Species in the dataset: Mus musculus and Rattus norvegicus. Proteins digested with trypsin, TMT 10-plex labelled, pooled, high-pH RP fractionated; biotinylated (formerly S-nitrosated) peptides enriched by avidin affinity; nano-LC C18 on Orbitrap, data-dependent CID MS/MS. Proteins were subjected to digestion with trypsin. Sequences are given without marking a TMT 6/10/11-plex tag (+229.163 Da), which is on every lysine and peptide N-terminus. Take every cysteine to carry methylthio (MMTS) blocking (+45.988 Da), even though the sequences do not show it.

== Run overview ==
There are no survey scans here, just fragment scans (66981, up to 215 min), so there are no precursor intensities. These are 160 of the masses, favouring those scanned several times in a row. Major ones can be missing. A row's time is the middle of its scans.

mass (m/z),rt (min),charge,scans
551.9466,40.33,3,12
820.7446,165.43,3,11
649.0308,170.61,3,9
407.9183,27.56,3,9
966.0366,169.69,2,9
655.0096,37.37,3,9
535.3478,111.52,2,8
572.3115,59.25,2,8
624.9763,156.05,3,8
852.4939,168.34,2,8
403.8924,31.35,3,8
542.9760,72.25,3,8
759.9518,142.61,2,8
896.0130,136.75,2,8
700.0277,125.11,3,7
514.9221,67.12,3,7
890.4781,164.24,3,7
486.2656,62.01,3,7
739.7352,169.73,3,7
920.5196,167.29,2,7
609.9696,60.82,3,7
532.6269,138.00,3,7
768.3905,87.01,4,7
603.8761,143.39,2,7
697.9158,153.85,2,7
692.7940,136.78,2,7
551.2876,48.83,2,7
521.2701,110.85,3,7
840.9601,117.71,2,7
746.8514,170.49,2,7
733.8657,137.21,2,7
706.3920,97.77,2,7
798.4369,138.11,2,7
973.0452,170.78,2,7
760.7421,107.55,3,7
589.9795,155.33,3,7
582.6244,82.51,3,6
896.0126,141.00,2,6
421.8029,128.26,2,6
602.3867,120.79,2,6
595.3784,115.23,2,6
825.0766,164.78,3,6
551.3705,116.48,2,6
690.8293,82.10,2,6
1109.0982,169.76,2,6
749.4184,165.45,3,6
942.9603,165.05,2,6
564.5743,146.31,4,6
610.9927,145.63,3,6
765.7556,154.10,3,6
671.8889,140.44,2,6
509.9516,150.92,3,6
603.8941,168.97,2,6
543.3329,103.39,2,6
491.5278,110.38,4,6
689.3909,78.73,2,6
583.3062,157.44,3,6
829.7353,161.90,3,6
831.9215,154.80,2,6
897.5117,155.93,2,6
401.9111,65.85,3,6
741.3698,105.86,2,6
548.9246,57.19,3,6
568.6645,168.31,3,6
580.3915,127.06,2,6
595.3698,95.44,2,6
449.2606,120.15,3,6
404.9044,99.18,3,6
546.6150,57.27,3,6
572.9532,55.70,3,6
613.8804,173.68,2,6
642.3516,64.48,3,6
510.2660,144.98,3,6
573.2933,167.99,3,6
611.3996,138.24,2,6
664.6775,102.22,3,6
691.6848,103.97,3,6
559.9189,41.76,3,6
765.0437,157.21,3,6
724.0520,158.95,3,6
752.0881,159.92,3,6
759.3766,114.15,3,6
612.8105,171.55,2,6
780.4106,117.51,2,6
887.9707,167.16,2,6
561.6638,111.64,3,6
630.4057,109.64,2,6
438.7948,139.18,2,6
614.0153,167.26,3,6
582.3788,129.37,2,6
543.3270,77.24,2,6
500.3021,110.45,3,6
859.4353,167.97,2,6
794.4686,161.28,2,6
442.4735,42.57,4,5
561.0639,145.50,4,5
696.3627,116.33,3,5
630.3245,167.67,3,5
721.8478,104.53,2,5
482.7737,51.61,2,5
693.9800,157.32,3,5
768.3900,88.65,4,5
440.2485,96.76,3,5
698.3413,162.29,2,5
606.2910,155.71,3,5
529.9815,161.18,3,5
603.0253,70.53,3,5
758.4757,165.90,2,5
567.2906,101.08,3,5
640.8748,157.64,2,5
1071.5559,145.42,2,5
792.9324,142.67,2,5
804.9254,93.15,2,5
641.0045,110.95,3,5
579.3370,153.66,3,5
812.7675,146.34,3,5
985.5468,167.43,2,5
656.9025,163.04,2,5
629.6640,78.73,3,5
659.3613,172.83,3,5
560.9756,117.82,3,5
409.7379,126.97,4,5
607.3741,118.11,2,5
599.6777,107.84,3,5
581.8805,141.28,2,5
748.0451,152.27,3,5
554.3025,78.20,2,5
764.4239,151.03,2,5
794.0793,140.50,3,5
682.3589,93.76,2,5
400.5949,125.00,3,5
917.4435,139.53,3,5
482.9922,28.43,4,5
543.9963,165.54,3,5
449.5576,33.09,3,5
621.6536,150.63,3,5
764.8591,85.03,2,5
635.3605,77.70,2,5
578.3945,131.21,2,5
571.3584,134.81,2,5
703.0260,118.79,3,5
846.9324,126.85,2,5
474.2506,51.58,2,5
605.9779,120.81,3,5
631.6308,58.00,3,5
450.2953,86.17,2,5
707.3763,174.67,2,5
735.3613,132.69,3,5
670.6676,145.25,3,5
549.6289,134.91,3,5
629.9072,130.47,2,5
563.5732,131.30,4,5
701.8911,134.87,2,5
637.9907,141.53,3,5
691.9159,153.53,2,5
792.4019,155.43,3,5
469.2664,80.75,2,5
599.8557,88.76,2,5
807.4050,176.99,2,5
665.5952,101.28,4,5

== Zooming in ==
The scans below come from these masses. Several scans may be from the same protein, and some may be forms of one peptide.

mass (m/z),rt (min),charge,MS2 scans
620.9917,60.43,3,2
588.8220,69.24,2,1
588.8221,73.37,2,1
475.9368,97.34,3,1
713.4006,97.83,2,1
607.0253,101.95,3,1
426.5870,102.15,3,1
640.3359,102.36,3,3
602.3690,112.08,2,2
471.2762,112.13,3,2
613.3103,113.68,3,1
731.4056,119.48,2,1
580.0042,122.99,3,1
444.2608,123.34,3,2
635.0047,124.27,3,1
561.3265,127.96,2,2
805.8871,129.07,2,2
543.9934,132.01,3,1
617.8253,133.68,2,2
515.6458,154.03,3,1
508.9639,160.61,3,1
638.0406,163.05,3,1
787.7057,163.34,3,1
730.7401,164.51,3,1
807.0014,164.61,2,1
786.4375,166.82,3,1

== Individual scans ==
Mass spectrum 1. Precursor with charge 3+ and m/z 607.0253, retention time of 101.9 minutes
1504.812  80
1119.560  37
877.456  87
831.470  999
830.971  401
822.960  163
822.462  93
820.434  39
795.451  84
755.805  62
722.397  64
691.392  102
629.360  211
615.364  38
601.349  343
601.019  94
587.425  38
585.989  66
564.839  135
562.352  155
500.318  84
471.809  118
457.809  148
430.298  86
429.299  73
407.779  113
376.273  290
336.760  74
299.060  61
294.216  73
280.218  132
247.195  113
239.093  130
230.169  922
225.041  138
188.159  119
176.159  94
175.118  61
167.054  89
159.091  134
Assignments: 376.273 [y1 +K] | 562.352 [y2 +W] | 691.392 [y3 +E] | 820.434 [y4 +E] | 877.456 [y5 +G] | 1119.560 [y7 +NQ] | 587.425 [b1 +K] | 294.216 [b1(2+)] | 407.779 [b3(2+) +LN] | 471.809 [b4(2+) +Q] | 500.318 [b5(2+) +G] | 564.839 [b6(2+) +E] | 629.360 [b7(2+) +E] | 722.397 [b8(2+) +W] | 601.019 [precursor-H2O(3+)] | 601.349 [precursor-NH3(3+)] | 159.091 [Imm-W] | 230.169 [intact tag]
Matches:
- KLNQGEEWK: 99%

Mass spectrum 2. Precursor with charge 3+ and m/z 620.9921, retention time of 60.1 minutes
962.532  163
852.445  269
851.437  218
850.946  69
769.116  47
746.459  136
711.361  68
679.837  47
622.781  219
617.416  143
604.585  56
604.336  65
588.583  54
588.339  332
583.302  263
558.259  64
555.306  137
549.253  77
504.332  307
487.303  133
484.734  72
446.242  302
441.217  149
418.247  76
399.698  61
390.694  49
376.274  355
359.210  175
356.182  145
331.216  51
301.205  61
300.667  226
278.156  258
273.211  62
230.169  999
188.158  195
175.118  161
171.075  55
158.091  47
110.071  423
Assignments: 376.274 [y1 +K] | 504.332 [y2 +Q] | 617.416 [y3 +L] | 746.459 [y4 +E] | 962.532 [y6 +SE] | 359.210 [b1 +E] | 446.242 [b2 +S] | 583.302 [b3 +H] | 711.361 [b4 +Q] | 356.182 [b4(2+)] | 399.698 [b5(2+) +S] | 558.259 [b8(2+) +TSE] | 622.781 [b9(2+) +E] | 487.303 [y2-NH3] | 390.694 [b5-H2O(2+)] | 441.217 [b6-H2O(2+)] | 484.734 [b7-H2O(2+)] | 549.253 [b8-H2O(2+)] | 331.216 [a1] | 418.247 [a2] | 555.306 [a3] | 110.071 [Imm-H] | 230.169 [intact tag]
Matches:
- ESHQSTSEELQK: 99%

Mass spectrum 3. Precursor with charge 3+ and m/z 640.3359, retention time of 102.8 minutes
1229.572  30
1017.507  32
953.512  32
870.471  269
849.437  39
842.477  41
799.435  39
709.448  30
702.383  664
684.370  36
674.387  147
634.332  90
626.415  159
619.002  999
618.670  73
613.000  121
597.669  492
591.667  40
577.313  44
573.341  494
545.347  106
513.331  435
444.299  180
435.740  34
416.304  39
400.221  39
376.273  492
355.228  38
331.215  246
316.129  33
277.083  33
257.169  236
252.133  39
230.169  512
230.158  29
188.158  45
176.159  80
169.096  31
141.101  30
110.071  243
Assignments: 376.273 [y1 +K] | 513.331 [y2 +H] | 257.169 [y2(2+)] | 626.415 [y3 +L] | 331.215 [b1 +T] | 444.299 [b2 +L] | 573.341 [b3 +E] | 702.383 [b4 +E] | 799.435 [b5 +P] | 870.471 [b6 +A] | 1017.507 [b7 +M[Oxidation]] | 709.448 [y4-CH4SO] | 684.370 [b4-H2O] | 953.512 [b7-CH4SO] | 416.304 [a2] | 545.347 [a3] | 674.387 [a4] | 842.477 [a6] | 619.002 [precursor-CH4SO(3+)] | 634.332 [precursor-H2O(3+)] | 141.101 [int. PA-CO] | 169.096 [int. PA] | 277.083 [int. M[Oxidation]E] | 316.129 [int. PAM[Oxidation]] | 110.071 [Imm-H] | 230.169 [intact tag]
Matches:
- TLEEPAM[Oxidation]EM[Oxidation]LHK: 99%

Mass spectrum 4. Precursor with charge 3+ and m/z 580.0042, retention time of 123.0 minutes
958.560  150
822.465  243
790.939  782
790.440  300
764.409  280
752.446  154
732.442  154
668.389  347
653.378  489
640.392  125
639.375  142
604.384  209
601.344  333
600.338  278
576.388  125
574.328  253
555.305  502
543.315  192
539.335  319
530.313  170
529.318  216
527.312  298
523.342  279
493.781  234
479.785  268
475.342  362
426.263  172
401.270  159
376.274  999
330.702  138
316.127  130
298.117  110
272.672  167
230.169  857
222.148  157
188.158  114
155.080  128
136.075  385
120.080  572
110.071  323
Assignments: 376.274 [y1 +K] | 539.335 [y2 +Y] | 653.378 [y3 +N] | 752.446 [y4 +V] | 222.148 [b2(2+) +GR] | 493.781 [b7(2+)] | 543.315 [b8(2+) +V] | 600.338 [b9(2+) +N] | 426.263 [b2-NH3] | 555.305 [b3-NH3] | 668.389 [b4-NH3] | 822.465 [b6-NH3] | 574.328 [precursor-NH3(3+)] | 155.080 [int. PG] | 120.080 [Imm-F] | 136.075 [Imm-Y] | 230.169 [intact tag]
Matches:
- GRELPGFVNYK: 99%

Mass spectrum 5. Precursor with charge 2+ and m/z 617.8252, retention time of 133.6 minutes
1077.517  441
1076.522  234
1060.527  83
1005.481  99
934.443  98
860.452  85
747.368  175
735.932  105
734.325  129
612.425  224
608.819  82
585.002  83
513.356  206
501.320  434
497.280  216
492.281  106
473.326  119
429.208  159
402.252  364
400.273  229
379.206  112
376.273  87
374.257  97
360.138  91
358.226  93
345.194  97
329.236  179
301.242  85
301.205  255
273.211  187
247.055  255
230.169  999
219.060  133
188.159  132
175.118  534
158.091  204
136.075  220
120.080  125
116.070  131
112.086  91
Assignments: 175.118 [y1 +R] | 734.325 [y6] | 934.443 [y8 +TV] | 301.205 [b1 +A] | 402.252 [b2 +T] | 501.320 [b3 +V] | 747.368 [b5 +PC] | 860.452 [b6 +L] | 1060.527 [b8 +AE] | 158.091 [y1-NH3] | 273.211 [a1] | 374.257 [a2] | 473.326 [a3] | 608.819 [precursor-H2O(2+)] | 360.138 [int. PCL] | 112.086 [Imm-R-NH3] | 230.169 [intact tag]
Matches:
- ATVPCLAER: 99%

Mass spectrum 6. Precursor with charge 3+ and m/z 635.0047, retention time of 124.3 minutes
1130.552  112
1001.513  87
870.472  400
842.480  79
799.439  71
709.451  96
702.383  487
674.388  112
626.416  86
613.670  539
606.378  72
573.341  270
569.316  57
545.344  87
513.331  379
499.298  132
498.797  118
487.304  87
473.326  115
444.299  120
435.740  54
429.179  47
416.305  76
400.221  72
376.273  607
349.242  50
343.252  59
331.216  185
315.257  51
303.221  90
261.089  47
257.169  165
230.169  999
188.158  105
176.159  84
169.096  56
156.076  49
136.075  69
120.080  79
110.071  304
Against scan 3, the neutral mass is about 15.99 Da lighter. Recurring here: that scan's b3, b4, b5, b6, y1, y2, y2(2+) and y3. Shifted by that mass: scan 3's b7 to 1001.513.
Assignments: 376.273 [y1 +K] | 513.331 [y2 +H] | 257.169 [y2(2+)] | 626.416 [y3 +L] | 331.216 [b1 +T] | 444.299 [b2 +L] | 573.341 [b3 +E] | 702.383 [b4 +E] | 799.439 [b5 +P] | 870.472 [b6 +A] | 1001.513 [b7 +M] | 1130.552 [b8 +E] | 709.451 [y4-CH4SO] | 303.221 [a1] | 416.305 [a2] | 545.344 [a3] | 674.388 [a4] | 842.480 [a6] | 613.670 [precursor-CH4SO(3+)] | 169.096 [int. PA] | 261.089 [int. ME] | 429.179 [int. EPAM] | 110.071 [Imm-H] | 230.169 [intact tag]
Matches:
- TLEEPAMEM[Oxidation]LHK: 98%

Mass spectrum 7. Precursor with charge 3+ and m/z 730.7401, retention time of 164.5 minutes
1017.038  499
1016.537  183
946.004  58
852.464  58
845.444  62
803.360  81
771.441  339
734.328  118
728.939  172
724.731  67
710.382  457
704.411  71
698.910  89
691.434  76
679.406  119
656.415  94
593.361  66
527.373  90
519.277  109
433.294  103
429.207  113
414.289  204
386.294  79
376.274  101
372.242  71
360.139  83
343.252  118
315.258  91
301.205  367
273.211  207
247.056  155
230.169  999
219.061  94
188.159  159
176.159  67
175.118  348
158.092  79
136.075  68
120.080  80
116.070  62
Against scan 5, this peptide measures about 955.56 Da heavier. Recurring here: that scan's b1, y1 and y6.
Assignments: 175.118 [y1 +R] | 734.328 [y6] | 710.382 [y11(2+)] | 301.205 [b1 +A] | 414.289 [b2 +L] | 527.373 [b3 +L] | 656.415 [b4 +E] | 771.441 [b5 +D] | 593.361 [b7(2+) +GK] | 679.406 [b9(2+) +AT] | 728.939 [b10(2+) +V] | 158.092 [y1-NH3] | 273.211 [a1] | 386.294 [a2] | 724.731 [precursor-H2O(3+)] | 219.061 [int. PC-CO] | 247.056 [int. PC] | 360.139 [int. PCL] | 230.169 [intact tag]
Matches:
- ALLEDGKATVPCLAER: 90%

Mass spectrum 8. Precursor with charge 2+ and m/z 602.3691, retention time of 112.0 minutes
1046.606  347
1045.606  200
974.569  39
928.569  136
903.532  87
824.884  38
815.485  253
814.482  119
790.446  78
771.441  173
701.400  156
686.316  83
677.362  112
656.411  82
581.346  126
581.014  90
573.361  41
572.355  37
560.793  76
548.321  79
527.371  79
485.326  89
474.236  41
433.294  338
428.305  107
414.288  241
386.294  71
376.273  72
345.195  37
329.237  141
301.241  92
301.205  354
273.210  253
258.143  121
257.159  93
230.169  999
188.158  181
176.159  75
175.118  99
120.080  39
Against scan 7, this peptide measures about 986.47 Da lighter. The peaks in common include that scan's b1, b2, b3, b4 and b5.
Assignments: 376.273 [y1 +K] | 433.294 [y2 +G] | 548.321 [y3 +D] | 677.362 [y4 +E] | 790.446 [y5 +L] | 903.532 [y6 +L] | 301.205 [b1 +A] | 414.288 [b2 +L] | 527.371 [b3 +L] | 656.411 [b4 +E] | 771.441 [b5 +D] | 273.210 [a1] | 386.294 [a2] | 230.169 [intact tag]
Matches:
- ALLEDGK: 99%

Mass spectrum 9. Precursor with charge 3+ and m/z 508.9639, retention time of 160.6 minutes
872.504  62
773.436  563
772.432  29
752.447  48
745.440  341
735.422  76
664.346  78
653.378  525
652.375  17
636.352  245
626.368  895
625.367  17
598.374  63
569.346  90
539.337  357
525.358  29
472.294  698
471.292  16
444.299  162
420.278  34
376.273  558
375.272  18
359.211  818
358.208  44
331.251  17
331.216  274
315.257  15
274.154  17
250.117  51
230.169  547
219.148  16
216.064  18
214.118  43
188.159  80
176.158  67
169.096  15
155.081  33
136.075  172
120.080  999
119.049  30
Against scan 4, this peptide measures about 213.12 Da lighter. Shared peaks include scan 4's y1, y2, y3 and y4.
Assignments: 376.273 [y1 +K] | 539.337 [y2 +Y] | 653.378 [y3 +N] | 752.447 [y4 +V] | 359.211 [b1 +E] | 472.294 [b2 +L] | 569.346 [b3 +P] | 626.368 [b4 +G] | 773.436 [b5 +F] | 872.504 [b6 +V] | 636.352 [y3-NH3] | 735.422 [y4-NH3] | 331.216 [a1] | 444.299 [a2] | 598.374 [a4] | 745.440 [a5] | 155.081 [int. PG] | 214.118 [int. VN] | 120.080 [Imm-F] | 136.075 [Imm-Y] | 230.169 [intact tag]
Matches:
- ELPGFVNYK: 99%

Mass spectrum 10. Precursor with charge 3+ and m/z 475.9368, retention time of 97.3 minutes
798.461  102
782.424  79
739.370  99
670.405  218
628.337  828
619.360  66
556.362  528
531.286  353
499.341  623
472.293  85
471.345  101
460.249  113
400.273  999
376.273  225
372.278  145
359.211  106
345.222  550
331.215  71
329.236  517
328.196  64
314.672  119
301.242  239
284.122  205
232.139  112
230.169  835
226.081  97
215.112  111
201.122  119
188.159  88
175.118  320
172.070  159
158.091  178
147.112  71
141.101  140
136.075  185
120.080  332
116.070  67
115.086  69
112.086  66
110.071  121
Assignments: 175.118 [y1 +R] | 232.139 [y2 +G] | 345.222 [y3 +I] | 460.249 [y4 +D] | 531.286 [y5 +A] | 628.337 [y6 +P] | 314.672 [y6(2+)] | 329.236 [b1 +V] | 400.273 [b2 +A] | 499.341 [b3 +V] | 556.362 [b4 +G] | 670.405 [b5 +N] | 798.461 [b6 +Q] | 158.091 [y1-NH3] | 215.112 [y2-NH3] | 328.196 [y3-NH3] | 739.370 [y7-NH3] | 301.242 [a1] | 372.278 [a2] | 471.345 [a3] | 172.070 [int. GN] | 284.122 [int. PAD] | 112.086 [Imm-R-NH3] | 230.169 [intact tag]
Matches:
- VAVGNQPADIGR: 99%

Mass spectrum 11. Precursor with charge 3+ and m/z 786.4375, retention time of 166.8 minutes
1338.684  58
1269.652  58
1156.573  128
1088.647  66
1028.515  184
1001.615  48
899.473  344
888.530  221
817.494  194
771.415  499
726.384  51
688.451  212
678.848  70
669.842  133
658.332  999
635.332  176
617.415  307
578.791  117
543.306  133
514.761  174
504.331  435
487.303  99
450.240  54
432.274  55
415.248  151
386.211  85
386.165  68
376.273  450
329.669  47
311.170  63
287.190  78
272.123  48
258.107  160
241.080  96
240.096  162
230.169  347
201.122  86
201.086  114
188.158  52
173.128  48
Assignments: 376.273 [y1 +K] | 504.331 [y2 +Q] | 617.415 [y3 +L] | 688.451 [y4 +A] | 817.494 [y5 +E] | 888.530 [y6 +A] | 1001.615 [y7 +L] | 1088.647 [y8 +S] | 287.190 [b1 +G] | 415.248 [b2 +Q] | 543.306 [b3 +Q] | 658.332 [b4 +D] | 771.415 [b5 +I] | 899.473 [b6 +Q] | 1028.515 [b7 +E] | 1156.573 [b8 +Q] | 1269.652 [b9 +L] | 487.303 [y2-NH3] | 1338.684 [b10-H2O] | 173.128 [int. LS-CO] | 201.086 [int. AE] | 201.122 [int. LS] | 240.096 [int. QE-H2O] | 258.107 [int. QE] | 272.123 [int. AEA] | 386.165 [int. QEQ] | 230.169 [intact tag]
Matches:
- GQQDIQEQLSLAEALQK: 99%

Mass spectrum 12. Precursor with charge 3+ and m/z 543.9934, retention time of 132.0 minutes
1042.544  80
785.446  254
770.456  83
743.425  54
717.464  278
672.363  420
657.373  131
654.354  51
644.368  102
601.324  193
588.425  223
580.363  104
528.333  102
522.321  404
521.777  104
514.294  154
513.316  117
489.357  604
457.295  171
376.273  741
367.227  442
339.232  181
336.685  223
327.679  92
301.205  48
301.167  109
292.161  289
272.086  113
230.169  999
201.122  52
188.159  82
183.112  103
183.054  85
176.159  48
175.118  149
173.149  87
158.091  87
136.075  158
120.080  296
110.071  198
Assignments: 376.273 [y1 +K] | 489.357 [y2 +I] | 588.425 [y3 +V] | 717.464 [y4 +E] | 367.227 [b1 +H] | 514.294 [b2 +F] | 601.324 [b3 +S] | 301.167 [b3(2+)] | 672.363 [b4 +A] | 336.685 [b4(2+)] | 785.446 [b5 +L] | 1042.544 [b7 +QE] | 521.777 [b7(2+)] | 292.161 [b3-H2O(2+)] | 654.354 [b4-H2O] | 327.679 [b4-H2O(2+)] | 339.232 [a1] | 644.368 [a4] | 110.071 [Imm-H] | 120.080 [Imm-F] | 230.169 [intact tag]
Matches:
- HFSALQEVIK: 99%

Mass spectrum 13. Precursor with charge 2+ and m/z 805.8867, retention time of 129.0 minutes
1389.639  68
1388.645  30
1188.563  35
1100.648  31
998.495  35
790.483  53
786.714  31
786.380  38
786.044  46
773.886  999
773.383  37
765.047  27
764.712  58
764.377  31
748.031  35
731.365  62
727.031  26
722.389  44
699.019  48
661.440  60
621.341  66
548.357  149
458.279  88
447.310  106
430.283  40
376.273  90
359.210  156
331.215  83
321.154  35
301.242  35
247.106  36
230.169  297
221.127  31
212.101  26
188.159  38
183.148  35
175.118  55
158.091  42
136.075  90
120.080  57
Assignments: 175.118 [y1 +R] | 359.210 [b1 +E] | 458.279 [b2 +V] | 621.341 [b3 +Y] | 722.389 [b4 +T] | 998.495 [b6 +FE] | 158.091 [y1-NH3] | 321.154 [y2-NH3] | 1188.563 [y9-CH4SO] | 331.215 [a1] | 430.283 [a2] | 773.886 [precursor-CH4SO(2+)] | 120.080 [Imm-F] | 136.075 [Imm-Y] | 230.169 [intact tag]
Matches:
- EVYTFEM[Oxidation]QYR: 99%

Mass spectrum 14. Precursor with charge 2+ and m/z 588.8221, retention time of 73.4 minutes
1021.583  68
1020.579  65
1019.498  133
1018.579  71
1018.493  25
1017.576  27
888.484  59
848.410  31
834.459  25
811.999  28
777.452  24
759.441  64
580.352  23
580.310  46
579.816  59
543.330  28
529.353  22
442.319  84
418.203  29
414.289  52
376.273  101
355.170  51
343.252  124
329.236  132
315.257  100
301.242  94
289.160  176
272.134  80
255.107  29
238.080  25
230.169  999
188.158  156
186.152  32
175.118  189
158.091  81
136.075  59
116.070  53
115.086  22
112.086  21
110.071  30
Assignments: 175.118 [y1 +R] | 289.160 [y2 +N] | 418.203 [y3 +E] | 848.410 [y7] | 329.236 [b1 +V] | 442.319 [b2 +L] | 529.353 [b3 +S] | 759.441 [b5 +TE] | 888.484 [b6 +E] | 158.091 [y1-NH3] | 272.134 [y2-NH3] | 301.242 [a1] | 579.816 [precursor-H2O(2+)] | 580.310 [precursor-NH3(2+)] | 112.086 [Imm-R-NH3] | 230.169 [intact tag]
Matches:
- VLSTEENR: 99%

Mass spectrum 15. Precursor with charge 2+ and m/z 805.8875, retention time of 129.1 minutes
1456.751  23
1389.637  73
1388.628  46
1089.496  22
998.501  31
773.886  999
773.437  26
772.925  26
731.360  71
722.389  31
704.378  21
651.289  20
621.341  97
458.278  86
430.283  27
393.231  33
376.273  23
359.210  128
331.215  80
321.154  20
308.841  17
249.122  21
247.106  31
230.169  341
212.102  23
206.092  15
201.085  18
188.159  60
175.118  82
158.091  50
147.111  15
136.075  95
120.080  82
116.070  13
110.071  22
The same precursor as scan 13 and at about the same time. Recurring here: scan 13's b1, b2, b3, b4, b6 and y1.
Assignments: 175.118 [y1 +R] | 359.210 [b1 +E] | 458.278 [b2 +V] | 621.341 [b3 +Y] | 722.389 [b4 +T] | 998.501 [b6 +FE] | 158.091 [y1-NH3] | 321.154 [y2-NH3] | 1089.496 [y8-CH4SO] | 704.378 [b4-H2O] | 331.215 [a1] | 430.283 [a2] | 773.886 [precursor-CH4SO(2+)] | 120.080 [Imm-F] | 136.075 [Imm-Y] | 230.169 [intact tag]
Matches:
- EVYTFEM[Oxidation]QYR: 99%

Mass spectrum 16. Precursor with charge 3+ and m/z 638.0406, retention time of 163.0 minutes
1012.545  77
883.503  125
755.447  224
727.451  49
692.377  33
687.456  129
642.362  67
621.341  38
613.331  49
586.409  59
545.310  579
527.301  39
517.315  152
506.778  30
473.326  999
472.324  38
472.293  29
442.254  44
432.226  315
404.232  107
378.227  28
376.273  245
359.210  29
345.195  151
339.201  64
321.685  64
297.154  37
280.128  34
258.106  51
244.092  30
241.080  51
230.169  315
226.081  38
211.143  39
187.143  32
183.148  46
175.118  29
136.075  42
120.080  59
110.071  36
Assignments: 376.273 [y1 +K] | 473.326 [y2 +P] | 586.409 [y3 +I] | 687.456 [y4 +T] | 345.195 [b1 +D] | 432.226 [b2 +S] | 545.310 [b3 +L] | 642.362 [b4 +P] | 755.447 [b5 +L] | 883.503 [b6 +Q] | 1012.545 [b7 +E] | 527.301 [b3-H2O] | 404.232 [a2] | 517.315 [a3] | 727.451 [a5] | 183.148 [int. LP-CO] | 211.143 [int. LP] | 226.081 [int. EN-H2O] | 244.092 [int. EN] | 258.106 [int. QE] | 339.201 [int. PLQ] | 230.169 [intact tag]
Matches:
- DSLPLQENVTIPK: 99%

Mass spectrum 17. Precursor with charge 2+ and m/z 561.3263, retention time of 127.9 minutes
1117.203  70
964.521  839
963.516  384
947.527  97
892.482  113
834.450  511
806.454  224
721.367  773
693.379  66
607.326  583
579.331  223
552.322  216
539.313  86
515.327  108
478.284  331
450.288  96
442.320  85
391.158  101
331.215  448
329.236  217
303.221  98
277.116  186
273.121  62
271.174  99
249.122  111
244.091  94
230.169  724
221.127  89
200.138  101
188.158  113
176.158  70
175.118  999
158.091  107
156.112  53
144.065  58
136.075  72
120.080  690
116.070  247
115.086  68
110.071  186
Assignments: 175.118 [y1 +R] | 515.327 [y4 +NII] | 331.215 [b1 +T] | 478.284 [b2 +F] | 607.326 [b3 +E] | 721.367 [b4 +N] | 834.450 [b5 +I] | 947.527 [b6 +I] | 158.091 [y1-NH3] | 271.174 [y2-NH3] | 303.221 [a1] | 450.288 [a2] | 579.331 [a3] | 806.454 [a5] | 552.322 [precursor-H2O(2+)] | 244.091 [int. EN] | 249.122 [int. FE-CO] | 277.116 [int. FE] | 391.158 [int. FEN] | 120.080 [Imm-F] | 230.169 [intact tag]
Matches:
- TFENIIR: 95%

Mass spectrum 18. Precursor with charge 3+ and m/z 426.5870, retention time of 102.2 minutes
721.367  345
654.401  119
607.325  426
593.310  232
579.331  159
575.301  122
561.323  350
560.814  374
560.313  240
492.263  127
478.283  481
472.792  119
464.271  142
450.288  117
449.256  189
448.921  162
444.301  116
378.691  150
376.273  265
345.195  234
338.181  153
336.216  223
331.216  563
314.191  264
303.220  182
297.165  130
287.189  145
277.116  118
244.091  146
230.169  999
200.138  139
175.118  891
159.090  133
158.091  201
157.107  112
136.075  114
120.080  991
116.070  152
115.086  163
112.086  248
Relative to scan 17, the neutral mass is about 156.10 Da heavier. Recurring here: that scan's b1, b2, b3, b4 and y1.
Assignments: 175.118 [y1 +R] | 444.301 [y3 +IR] | 336.216 [y5(2+) +NI] | 331.216 [b1 +T] | 478.283 [b2 +F] | 607.325 [b3 +E] | 721.367 [b4 +N] | 157.107 [y1-H2O] | 158.091 [y1-NH3] | 314.191 [y2-NH3] | 654.401 [y5-NH3] | 303.220 [a1] | 450.288 [a2] | 579.331 [a3] | 244.091 [int. EN] | 277.116 [int. FE] | 112.086 [Imm-R-NH3] | 120.080 [Imm-F] | 230.169 [intact tag]
Matches:
- TFENIIRR: 99%

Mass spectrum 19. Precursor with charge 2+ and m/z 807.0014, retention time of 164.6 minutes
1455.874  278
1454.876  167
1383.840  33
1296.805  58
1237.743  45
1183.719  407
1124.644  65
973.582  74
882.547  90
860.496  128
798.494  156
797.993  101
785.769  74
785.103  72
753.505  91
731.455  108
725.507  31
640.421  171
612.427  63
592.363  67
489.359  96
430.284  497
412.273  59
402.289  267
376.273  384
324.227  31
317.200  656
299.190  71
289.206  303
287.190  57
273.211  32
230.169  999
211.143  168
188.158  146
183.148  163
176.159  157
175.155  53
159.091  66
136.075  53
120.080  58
Assignments: 376.273 [y1 +K] | 489.359 [y2 +I] | 731.455 [y4 +NQ] | 860.496 [y5 +E] | 973.582 [y6 +L] | 1183.719 [y8 +PL] | 592.363 [y8(2+)] | 1296.805 [y9 +L] | 317.200 [b1 +S] | 430.284 [b2 +L] | 640.421 [b4 +PL] | 753.505 [b5 +L] | 882.547 [b6 +E] | 1124.644 [b8 +NQ] | 412.273 [b2-H2O] | 289.206 [a1] | 402.289 [a2] | 612.427 [a4] | 725.507 [a5] | 797.993 [precursor-H2O(2+)] | 798.494 [precursor-NH3(2+)] | 183.148 [int. LP-CO] | 211.143 [int. LP] | 324.227 [int. LPL] | 230.169 [intact tag]
Matches:
- SLPLLENQIK: 99%

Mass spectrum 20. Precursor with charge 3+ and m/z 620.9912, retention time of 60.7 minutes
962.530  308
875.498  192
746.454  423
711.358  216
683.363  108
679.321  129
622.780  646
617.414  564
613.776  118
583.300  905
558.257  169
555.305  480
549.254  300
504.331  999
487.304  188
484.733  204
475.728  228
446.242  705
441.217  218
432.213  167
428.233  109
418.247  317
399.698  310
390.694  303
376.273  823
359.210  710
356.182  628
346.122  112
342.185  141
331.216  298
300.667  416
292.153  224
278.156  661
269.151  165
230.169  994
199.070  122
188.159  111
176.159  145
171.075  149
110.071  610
Same precursor as scan 2. The peaks in common include scan 2's b5(2+), b8(2+), b9(2+), y1, y2, y3, y4 and y6.
Assignments: 376.273 [y1 +K] | 504.331 [y2 +Q] | 617.414 [y3 +L] | 746.454 [y4 +E] | 875.498 [y5 +E] | 962.530 [y6 +S] | 359.210 [b1 +E] | 446.242 [b2 +S] | 583.300 [b3 +H] | 292.153 [b3(2+)] | 711.358 [b4 +Q] | 356.182 [b4(2+)] | 399.698 [b5(2+) +S] | 558.257 [b8(2+) +TSE] | 622.780 [b9(2+) +E] | 679.321 [b10(2+) +L] | 487.304 [y2-NH3] | 428.233 [b2-H2O] | 390.694 [b5-H2O(2+)] | 441.217 [b6-H2O(2+)] | 484.733 [b7-H2O(2+)] | 549.254 [b8-H2O(2+)] | 613.776 [b9-H2O(2+)] | 331.216 [a1] | 418.247 [a2] | 555.305 [a3] | 683.363 [a4] | 346.122 [int. SEE] | 110.071 [Imm-H] | 230.169 [intact tag]
Matches:
- ESHQSTSEELQK: 99%

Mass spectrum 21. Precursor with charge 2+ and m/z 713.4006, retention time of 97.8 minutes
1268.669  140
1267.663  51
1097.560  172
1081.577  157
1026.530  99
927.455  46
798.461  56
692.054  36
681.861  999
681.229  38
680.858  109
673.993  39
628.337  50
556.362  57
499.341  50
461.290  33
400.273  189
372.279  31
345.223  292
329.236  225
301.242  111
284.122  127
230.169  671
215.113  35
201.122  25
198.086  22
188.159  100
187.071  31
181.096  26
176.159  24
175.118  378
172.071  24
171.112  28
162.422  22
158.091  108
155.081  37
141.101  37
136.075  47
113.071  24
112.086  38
The same neutral mass as scan 10, at another charge and at about the same time. Recurring here: that scan's b1, b2, b3, b4, b6, y1, y3 and y6.
Assignments: 175.118 [y1 +R] | 345.223 [y3 +IG] | 628.337 [y6 +PAD] | 927.455 [y9 +GNQ] | 1026.530 [y10 +V] | 1097.560 [y11 +A] | 329.236 [b1 +V] | 400.273 [b2 +A] | 499.341 [b3 +V] | 556.362 [b4 +G] | 798.461 [b6 +NQ] | 1081.577 [b9 +PAD] | 158.091 [y1-NH3] | 215.113 [y2-NH3] | 301.242 [a1] | 372.279 [a2] | 171.112 [int. AV] | 172.071 [int. GN] | 187.071 [int. AD] | 284.122 [int. PAD] | 112.086 [Imm-R-NH3] | 230.169 [intact tag]
Matches:
- VAVGNQPADIGR: 99%

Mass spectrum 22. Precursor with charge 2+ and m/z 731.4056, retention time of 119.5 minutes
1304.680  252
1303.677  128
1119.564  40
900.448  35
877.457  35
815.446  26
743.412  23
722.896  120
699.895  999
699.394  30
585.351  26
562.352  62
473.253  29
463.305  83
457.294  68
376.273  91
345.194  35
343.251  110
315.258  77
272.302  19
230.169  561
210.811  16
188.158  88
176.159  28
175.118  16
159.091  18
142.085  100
Compared with scan 1, this peptide measures about 357.26 Da lighter. The peaks in common include that scan's y1, y2, y5 and y7.
Assignments: 376.273 [y1 +K] | 562.352 [y2 +W] | 877.457 [y5 +GEE] | 1119.564 [y7 +NQ] | 343.251 [b1 +L] | 457.294 [b2 +N] | 585.351 [b3 +Q] | 900.448 [b6 +GEE] | 315.258 [a1] | 722.896 [precursor-NH3(2+)] | 159.091 [Imm-W] | 230.169 [intact tag]
Matches:
- LNQGEEWK: 99%

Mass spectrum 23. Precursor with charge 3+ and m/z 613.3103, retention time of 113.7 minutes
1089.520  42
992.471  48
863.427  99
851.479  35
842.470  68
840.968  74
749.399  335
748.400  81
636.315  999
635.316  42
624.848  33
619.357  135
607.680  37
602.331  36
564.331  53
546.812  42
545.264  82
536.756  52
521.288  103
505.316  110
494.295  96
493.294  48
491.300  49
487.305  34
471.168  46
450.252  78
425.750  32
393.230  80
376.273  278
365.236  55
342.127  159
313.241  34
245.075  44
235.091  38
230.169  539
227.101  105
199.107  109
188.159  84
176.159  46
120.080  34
Assignments: 376.273 [y1 +K] | 505.316 [y2 +E] | 619.357 [y3 +N] | 748.400 [y4 +E] | 863.427 [y5 +D] | 992.471 [y6 +E] | 1089.520 [y7 +P] | 545.264 [y7(2+)] | 393.230 [b1 +Y] | 450.252 [b2 +G] | 521.288 [b3 +A] | 636.315 [b4 +D] | 749.399 [b5 +I] | 487.305 [y2-H2O] | 602.331 [y3-NH3] | 536.756 [y7-NH3(2+)] | 365.236 [a1] | 493.294 [a3] | 199.107 [int. PE-CO] | 227.101 [int. PE] | 245.075 [int. ED] | 342.127 [int. PED] | 471.168 [int. PEDE] | 230.169 [intact tag]
Matches:
- YGADIPEDENEK: 99%

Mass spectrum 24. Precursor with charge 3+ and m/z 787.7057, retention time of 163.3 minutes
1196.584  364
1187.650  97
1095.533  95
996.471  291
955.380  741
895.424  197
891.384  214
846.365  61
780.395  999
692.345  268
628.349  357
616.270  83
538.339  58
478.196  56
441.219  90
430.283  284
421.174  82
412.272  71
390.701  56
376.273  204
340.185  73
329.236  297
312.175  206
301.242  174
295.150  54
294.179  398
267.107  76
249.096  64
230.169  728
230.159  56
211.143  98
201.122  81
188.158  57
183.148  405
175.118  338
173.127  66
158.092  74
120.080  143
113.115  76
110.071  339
Assignments: 175.118 [y1 +R] | 312.175 [y2 +H] | 441.219 [y3 +E] | 780.395 [y6 +PIE] | 390.701 [y6(2+)] | 895.424 [y7 +D] | 996.471 [y8 +T] | 1095.533 [y9 +V] | 1196.584 [y10 +T] | 329.236 [b1 +V] | 430.283 [b2 +T] | 692.345 [b4 +M[Oxidation]D] | 955.380 [b6 +CN] | 158.092 [y1-NH3] | 295.150 [y2-NH3] | 412.272 [b2-H2O] | 628.349 [b4-CH4SO] | 891.384 [b6-CH4SO] | 301.242 [a1] | 173.127 [int. TV-CO] | 183.148 [int. PL-CO] | 201.122 [int. TV] | 211.143 [int. PL] | 249.096 [int. EH-H2O] | 267.107 [int. EH] | 340.185 [int. PIE] | 110.071 [Imm-H] | 230.169 [intact tag]
Matches:
- VTM[Oxidation]DCNPLTVTDPIEEHR: 99%

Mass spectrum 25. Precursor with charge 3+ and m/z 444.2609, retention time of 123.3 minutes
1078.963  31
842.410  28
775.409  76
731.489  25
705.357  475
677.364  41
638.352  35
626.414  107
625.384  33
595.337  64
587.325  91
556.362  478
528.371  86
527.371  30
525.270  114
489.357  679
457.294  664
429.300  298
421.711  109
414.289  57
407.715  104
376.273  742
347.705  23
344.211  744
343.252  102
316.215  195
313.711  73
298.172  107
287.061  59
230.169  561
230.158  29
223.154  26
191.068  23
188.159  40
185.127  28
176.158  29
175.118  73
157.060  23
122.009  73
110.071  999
Assignments: 376.273 [y1 +K] | 489.357 [y2 +L] | 626.414 [y3 +H] | 313.711 [y3(2+)] | 775.409 [y4 +C] | 344.211 [b1 +N] | 457.294 [b2 +L] | 556.362 [b3 +V] | 705.357 [b4 +C] | 842.410 [b5 +H] | 421.711 [b5(2+)] | 316.215 [a1] | 429.300 [a2] | 528.371 [a3] | 677.364 [a4] | 287.061 [int. CH] | 110.071 [Imm-H] | 230.169 [intact tag]
Matches:
- NLVCHLK: 99%

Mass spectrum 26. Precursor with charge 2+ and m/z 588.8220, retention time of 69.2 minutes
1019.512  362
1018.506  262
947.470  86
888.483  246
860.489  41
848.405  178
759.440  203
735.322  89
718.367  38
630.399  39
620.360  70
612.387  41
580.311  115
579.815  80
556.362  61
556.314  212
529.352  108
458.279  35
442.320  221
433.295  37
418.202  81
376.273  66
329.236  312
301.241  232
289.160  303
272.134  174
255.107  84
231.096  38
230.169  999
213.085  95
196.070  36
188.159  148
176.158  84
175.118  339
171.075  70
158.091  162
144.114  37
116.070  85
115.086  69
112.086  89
Same precursor as scan 14, but 4 min earlier. Recurring here: that scan's b2, b3, b5, b6, y1, y2, y3 and y7.
Assignments: 175.118 [y1 +R] | 289.160 [y2 +N] | 418.202 [y3 +E] | 735.322 [y6 +STE] | 848.405 [y7 +L] | 329.236 [b1 +V] | 442.320 [b2 +L] | 529.352 [b3 +S] | 630.399 [b4 +T] | 759.440 [b5 +E] | 888.483 [b6 +E] | 158.091 [y1-NH3] | 272.134 [y2-NH3] | 612.387 [b4-H2O] | 301.241 [a1] | 860.489 [a6] | 579.815 [precursor-H2O(2+)] | 580.311 [precursor-NH3(2+)] | 213.085 [int. TE-H2O] | 231.096 [int. TE] | 112.086 [Imm-R-NH3] | 230.169 [intact tag]
Matches:
- VLSTEENR: 99%

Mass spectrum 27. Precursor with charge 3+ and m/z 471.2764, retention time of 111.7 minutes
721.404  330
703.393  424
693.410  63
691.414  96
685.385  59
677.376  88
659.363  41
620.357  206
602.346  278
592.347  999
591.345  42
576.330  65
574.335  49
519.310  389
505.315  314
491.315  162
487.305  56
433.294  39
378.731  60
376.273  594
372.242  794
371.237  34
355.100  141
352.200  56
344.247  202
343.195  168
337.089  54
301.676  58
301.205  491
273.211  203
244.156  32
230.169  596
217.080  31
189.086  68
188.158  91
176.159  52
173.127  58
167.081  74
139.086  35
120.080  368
Assignments: 376.273 [y1 +K] | 505.315 [y2 +E] | 592.347 [y3 +S] | 691.414 [y4 +V] | 301.205 [b1 +A] | 372.242 [b2 +A] | 519.310 [b3 +F] | 620.357 [b4 +T] | 721.404 [b5 +T] | 487.305 [y2-H2O] | 244.156 [y2-H2O(2+)] | 574.335 [y3-H2O] | 602.346 [b4-H2O] | 703.393 [b5-H2O] | 273.211 [a1] | 344.247 [a2] | 491.315 [a3] | 693.410 [a5] | 189.086 [int. SE-CO] | 217.080 [int. SE] | 120.080 [Imm-F] | 230.169 [intact tag]
Matches:
- AAFTTVSEK: 99%

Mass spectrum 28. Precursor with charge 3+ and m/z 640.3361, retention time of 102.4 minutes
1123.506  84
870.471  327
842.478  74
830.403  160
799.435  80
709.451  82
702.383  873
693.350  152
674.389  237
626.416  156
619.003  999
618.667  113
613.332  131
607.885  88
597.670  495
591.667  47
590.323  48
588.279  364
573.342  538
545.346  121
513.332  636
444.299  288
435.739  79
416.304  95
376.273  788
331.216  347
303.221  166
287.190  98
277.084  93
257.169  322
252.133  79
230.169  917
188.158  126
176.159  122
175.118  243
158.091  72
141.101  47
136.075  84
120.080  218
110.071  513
Same precursor as scan 3 and at about the same time. The peaks in common include scan 3's b3, b4, b5, b6, y1, y2, y2(2+) and y3.
Assignments: 376.273 [y1 +K] | 513.332 [y2 +H] | 257.169 [y2(2+)] | 626.416 [y3 +L] | 331.216 [b1 +T] | 444.299 [b2 +L] | 573.342 [b3 +E] | 702.383 [b4 +E] | 799.435 [b5 +P] | 870.471 [b6 +A] | 709.451 [y4-CH4SO] | 303.221 [a1] | 416.304 [a2] | 545.346 [a3] | 674.389 [a4] | 842.478 [a6] | 619.003 [precursor-CH4SO(3+)] | 277.084 [int. M[Oxidation]E] | 110.071 [Imm-H] | 230.169 [intact tag]
Matches:
- TLEEPAM[Oxidation]EM[Oxidation]LHK: 99%

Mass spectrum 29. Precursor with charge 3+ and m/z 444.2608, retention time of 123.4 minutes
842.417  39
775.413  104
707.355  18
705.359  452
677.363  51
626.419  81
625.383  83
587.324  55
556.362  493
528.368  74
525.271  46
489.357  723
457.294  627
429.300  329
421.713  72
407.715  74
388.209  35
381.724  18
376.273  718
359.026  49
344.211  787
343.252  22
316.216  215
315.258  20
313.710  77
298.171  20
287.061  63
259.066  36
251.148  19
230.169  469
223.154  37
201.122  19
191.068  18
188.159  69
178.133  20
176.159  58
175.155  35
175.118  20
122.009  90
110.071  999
The same precursor as scan 25 and at about the same time. Recurring here: scan 25's b4, b5, b5(2+), y1, y2, y3, y3(2+) and y4.
Assignments: 376.273 [y1 +K] | 489.357 [y2 +L] | 626.419 [y3 +H] | 313.710 [y3(2+)] | 775.413 [y4 +C] | 388.209 [y4(2+)] | 344.211 [b1 +N] | 457.294 [b2 +L] | 556.362 [b3 +V] | 705.359 [b4 +C] | 842.417 [b5 +H] | 421.713 [b5(2+)] | 316.216 [a1] | 429.300 [a2] | 528.368 [a3] | 677.363 [a4] | 223.154 [int. HL-CO] | 251.148 [int. HL] | 259.066 [int. CH-CO] | 287.061 [int. CH] | 110.071 [Imm-H] | 230.169 [intact tag]
Matches:
- NLVCHLK: 99%

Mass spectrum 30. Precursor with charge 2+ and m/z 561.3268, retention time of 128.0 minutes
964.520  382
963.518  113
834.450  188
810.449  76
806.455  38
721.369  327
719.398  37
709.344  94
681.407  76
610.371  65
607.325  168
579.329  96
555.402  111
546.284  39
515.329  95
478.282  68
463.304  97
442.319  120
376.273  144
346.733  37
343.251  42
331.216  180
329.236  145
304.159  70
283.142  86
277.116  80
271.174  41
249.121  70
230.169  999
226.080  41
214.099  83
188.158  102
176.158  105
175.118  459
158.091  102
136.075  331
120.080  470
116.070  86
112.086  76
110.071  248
Same precursor as scan 17 and at about the same time. Shared peaks include scan 17's b1, b2, b3, b4, b5, y1 and y4.
Assignments: 175.118 [y1 +R] | 515.329 [y4 +NII] | 331.216 [b1 +T] | 478.282 [b2 +F] | 607.325 [b3 +E] | 721.369 [b4 +N] | 834.450 [b5 +I] | 158.091 [y1-NH3] | 271.174 [y2-NH3] | 579.329 [a3] | 806.455 [a5] | 112.086 [Imm-R-NH3] | 120.080 [Imm-F] | 230.169 [intact tag]
Matches:
- TFENIIR: 98%

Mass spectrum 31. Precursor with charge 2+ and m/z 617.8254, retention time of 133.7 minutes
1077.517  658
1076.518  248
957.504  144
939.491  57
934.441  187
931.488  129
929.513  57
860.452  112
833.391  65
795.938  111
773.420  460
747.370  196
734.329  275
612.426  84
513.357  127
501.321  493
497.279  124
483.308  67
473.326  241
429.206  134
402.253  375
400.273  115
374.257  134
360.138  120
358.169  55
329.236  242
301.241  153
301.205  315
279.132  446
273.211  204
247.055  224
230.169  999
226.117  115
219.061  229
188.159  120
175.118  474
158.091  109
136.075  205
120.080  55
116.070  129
The same precursor as scan 5 and at about the same time. Recurring here: scan 5's b1, b2, b3, b5, b6, y1, y6 and y8.
Assignments: 175.118 [y1 +R] | 734.329 [y6] | 833.391 [y7 +V] | 934.441 [y8 +T] | 301.205 [b1 +A] | 402.253 [b2 +T] | 501.321 [b3 +V] | 747.370 [b5 +PC] | 860.452 [b6 +L] | 931.488 [b7 +A] | 158.091 [y1-NH3] | 358.169 [y3-NH3] | 483.308 [b3-H2O] | 273.211 [a1] | 374.257 [a2] | 473.326 [a3] | 360.138 [int. PCL] | 230.169 [intact tag]
Matches:
- ATVPCLAER: 99%

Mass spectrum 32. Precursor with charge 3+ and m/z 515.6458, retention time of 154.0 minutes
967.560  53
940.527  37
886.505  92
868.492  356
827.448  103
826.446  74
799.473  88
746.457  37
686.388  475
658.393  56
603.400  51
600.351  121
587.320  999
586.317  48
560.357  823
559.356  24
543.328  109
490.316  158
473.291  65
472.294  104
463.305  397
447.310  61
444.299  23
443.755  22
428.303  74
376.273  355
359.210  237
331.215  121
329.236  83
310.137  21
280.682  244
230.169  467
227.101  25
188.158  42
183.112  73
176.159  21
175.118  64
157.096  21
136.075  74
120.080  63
Assignments: 376.273 [y1 +K] | 463.305 [y2 +S] | 560.357 [y3 +P] | 280.682 [y3(2+)] | 746.457 [y5 +SV] | 359.210 [b1 +E] | 472.294 [b2 +I] | 587.320 [b3 +D] | 686.388 [b4 +V] | 799.473 [b5 +I] | 886.505 [b6 +S] | 543.328 [y3-NH3] | 868.492 [b6-H2O] | 967.560 [b7-H2O] | 331.215 [a1] | 444.299 [a2] | 658.393 [a4] | 230.169 [intact tag]
Matches:
- EIDVISVPSK: 99%

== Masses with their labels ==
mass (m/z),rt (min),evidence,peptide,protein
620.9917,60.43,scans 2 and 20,ESHQSTSEELQK,Mx2 (or a close relative)
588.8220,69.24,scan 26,VLSTEENR,Mx2 (or a close relative)
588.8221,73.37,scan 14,VLSTEENR,Mx2 (or a close relative)
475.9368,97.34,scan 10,VAVGNQPADIGR,Mx2 (or a close relative)
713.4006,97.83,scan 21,VAVGNQPADIGR,Mx2 (or a close relative)
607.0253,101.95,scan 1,KLNQGEEWK,Mx2 (or a close relative)
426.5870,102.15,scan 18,TFENIIRR,Mx2 (or a close relative)
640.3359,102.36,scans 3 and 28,TLEEPAM[Oxidation]EM[Oxidation]LHK,Mx2 (or a close relative)
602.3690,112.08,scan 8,ALLEDGK,Mx2 (or a close relative)
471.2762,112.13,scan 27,AAFTTVSEK,Mx2 (or a close relative)
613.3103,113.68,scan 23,YGADIPEDENEK,Mx2 (or a close relative)
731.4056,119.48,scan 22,LNQGEEWK,Mx2 (or a close relative)
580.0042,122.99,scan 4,GRELPGFVNYK,Mx2 (or a close relative)
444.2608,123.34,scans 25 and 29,NLVCHLK,Mx2 (or a close relative)
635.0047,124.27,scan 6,TLEEPAMEM[Oxidation]LHK,Mx2 (or a close relative)
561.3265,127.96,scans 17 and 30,TFENIIR,Mx2 (or a close relative)
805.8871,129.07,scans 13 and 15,EVYTFEM[Oxidation]QYR,Mx2 (or a close relative)
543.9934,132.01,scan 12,HFSALQEVIK,Kif2c
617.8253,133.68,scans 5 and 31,ATVPCLAER,Mx2 (or a close relative)
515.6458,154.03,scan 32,EIDVISVPSK,Kif2c
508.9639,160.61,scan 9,ELPGFVNYK,Mx2 (or a close relative)
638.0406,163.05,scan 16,DSLPLQENVTIPK,Kif2c
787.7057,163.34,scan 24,VTM[Oxidation]DCNPLTVTDPIEEHR,Kif2c
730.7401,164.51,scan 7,ALLEDGKATVPCLAER,Mx2 (or a close relative)
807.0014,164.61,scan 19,SLPLLENQIK,Mx2 (or a close relative)
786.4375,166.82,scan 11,GQQDIQEQLSLAEALQK,Mx2 (or a close relative)

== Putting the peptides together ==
- Scans 1, 2, 3, 4, 5, 6, 7, 8, 9, 10, 11, 13, 14, 15, 17, 18, 19, 20, 21, 22, 23, 25, 26, 27, 28, 29, 30 and 31: 19 peptides of Interferon-induced GTP-binding protein Mx2 (Mx2, P18589, Rattus norvegicus). These scans cover residues 2-9, 111-119, 183-194, 264-270, 280-296, 309-324, 336-369, 430-458, 462-473 and 480-488 of its 659 residues. Each could also come from a close relative.
- Scans 12, 16, 24 and 32: 4 peptides of Kinesin-like protein KIF2C (Kif2c, Q62909, Rattus norvegicus). These scans cover residues 24-36, 187-204, 223-232 and 639-648 of its 671 residues.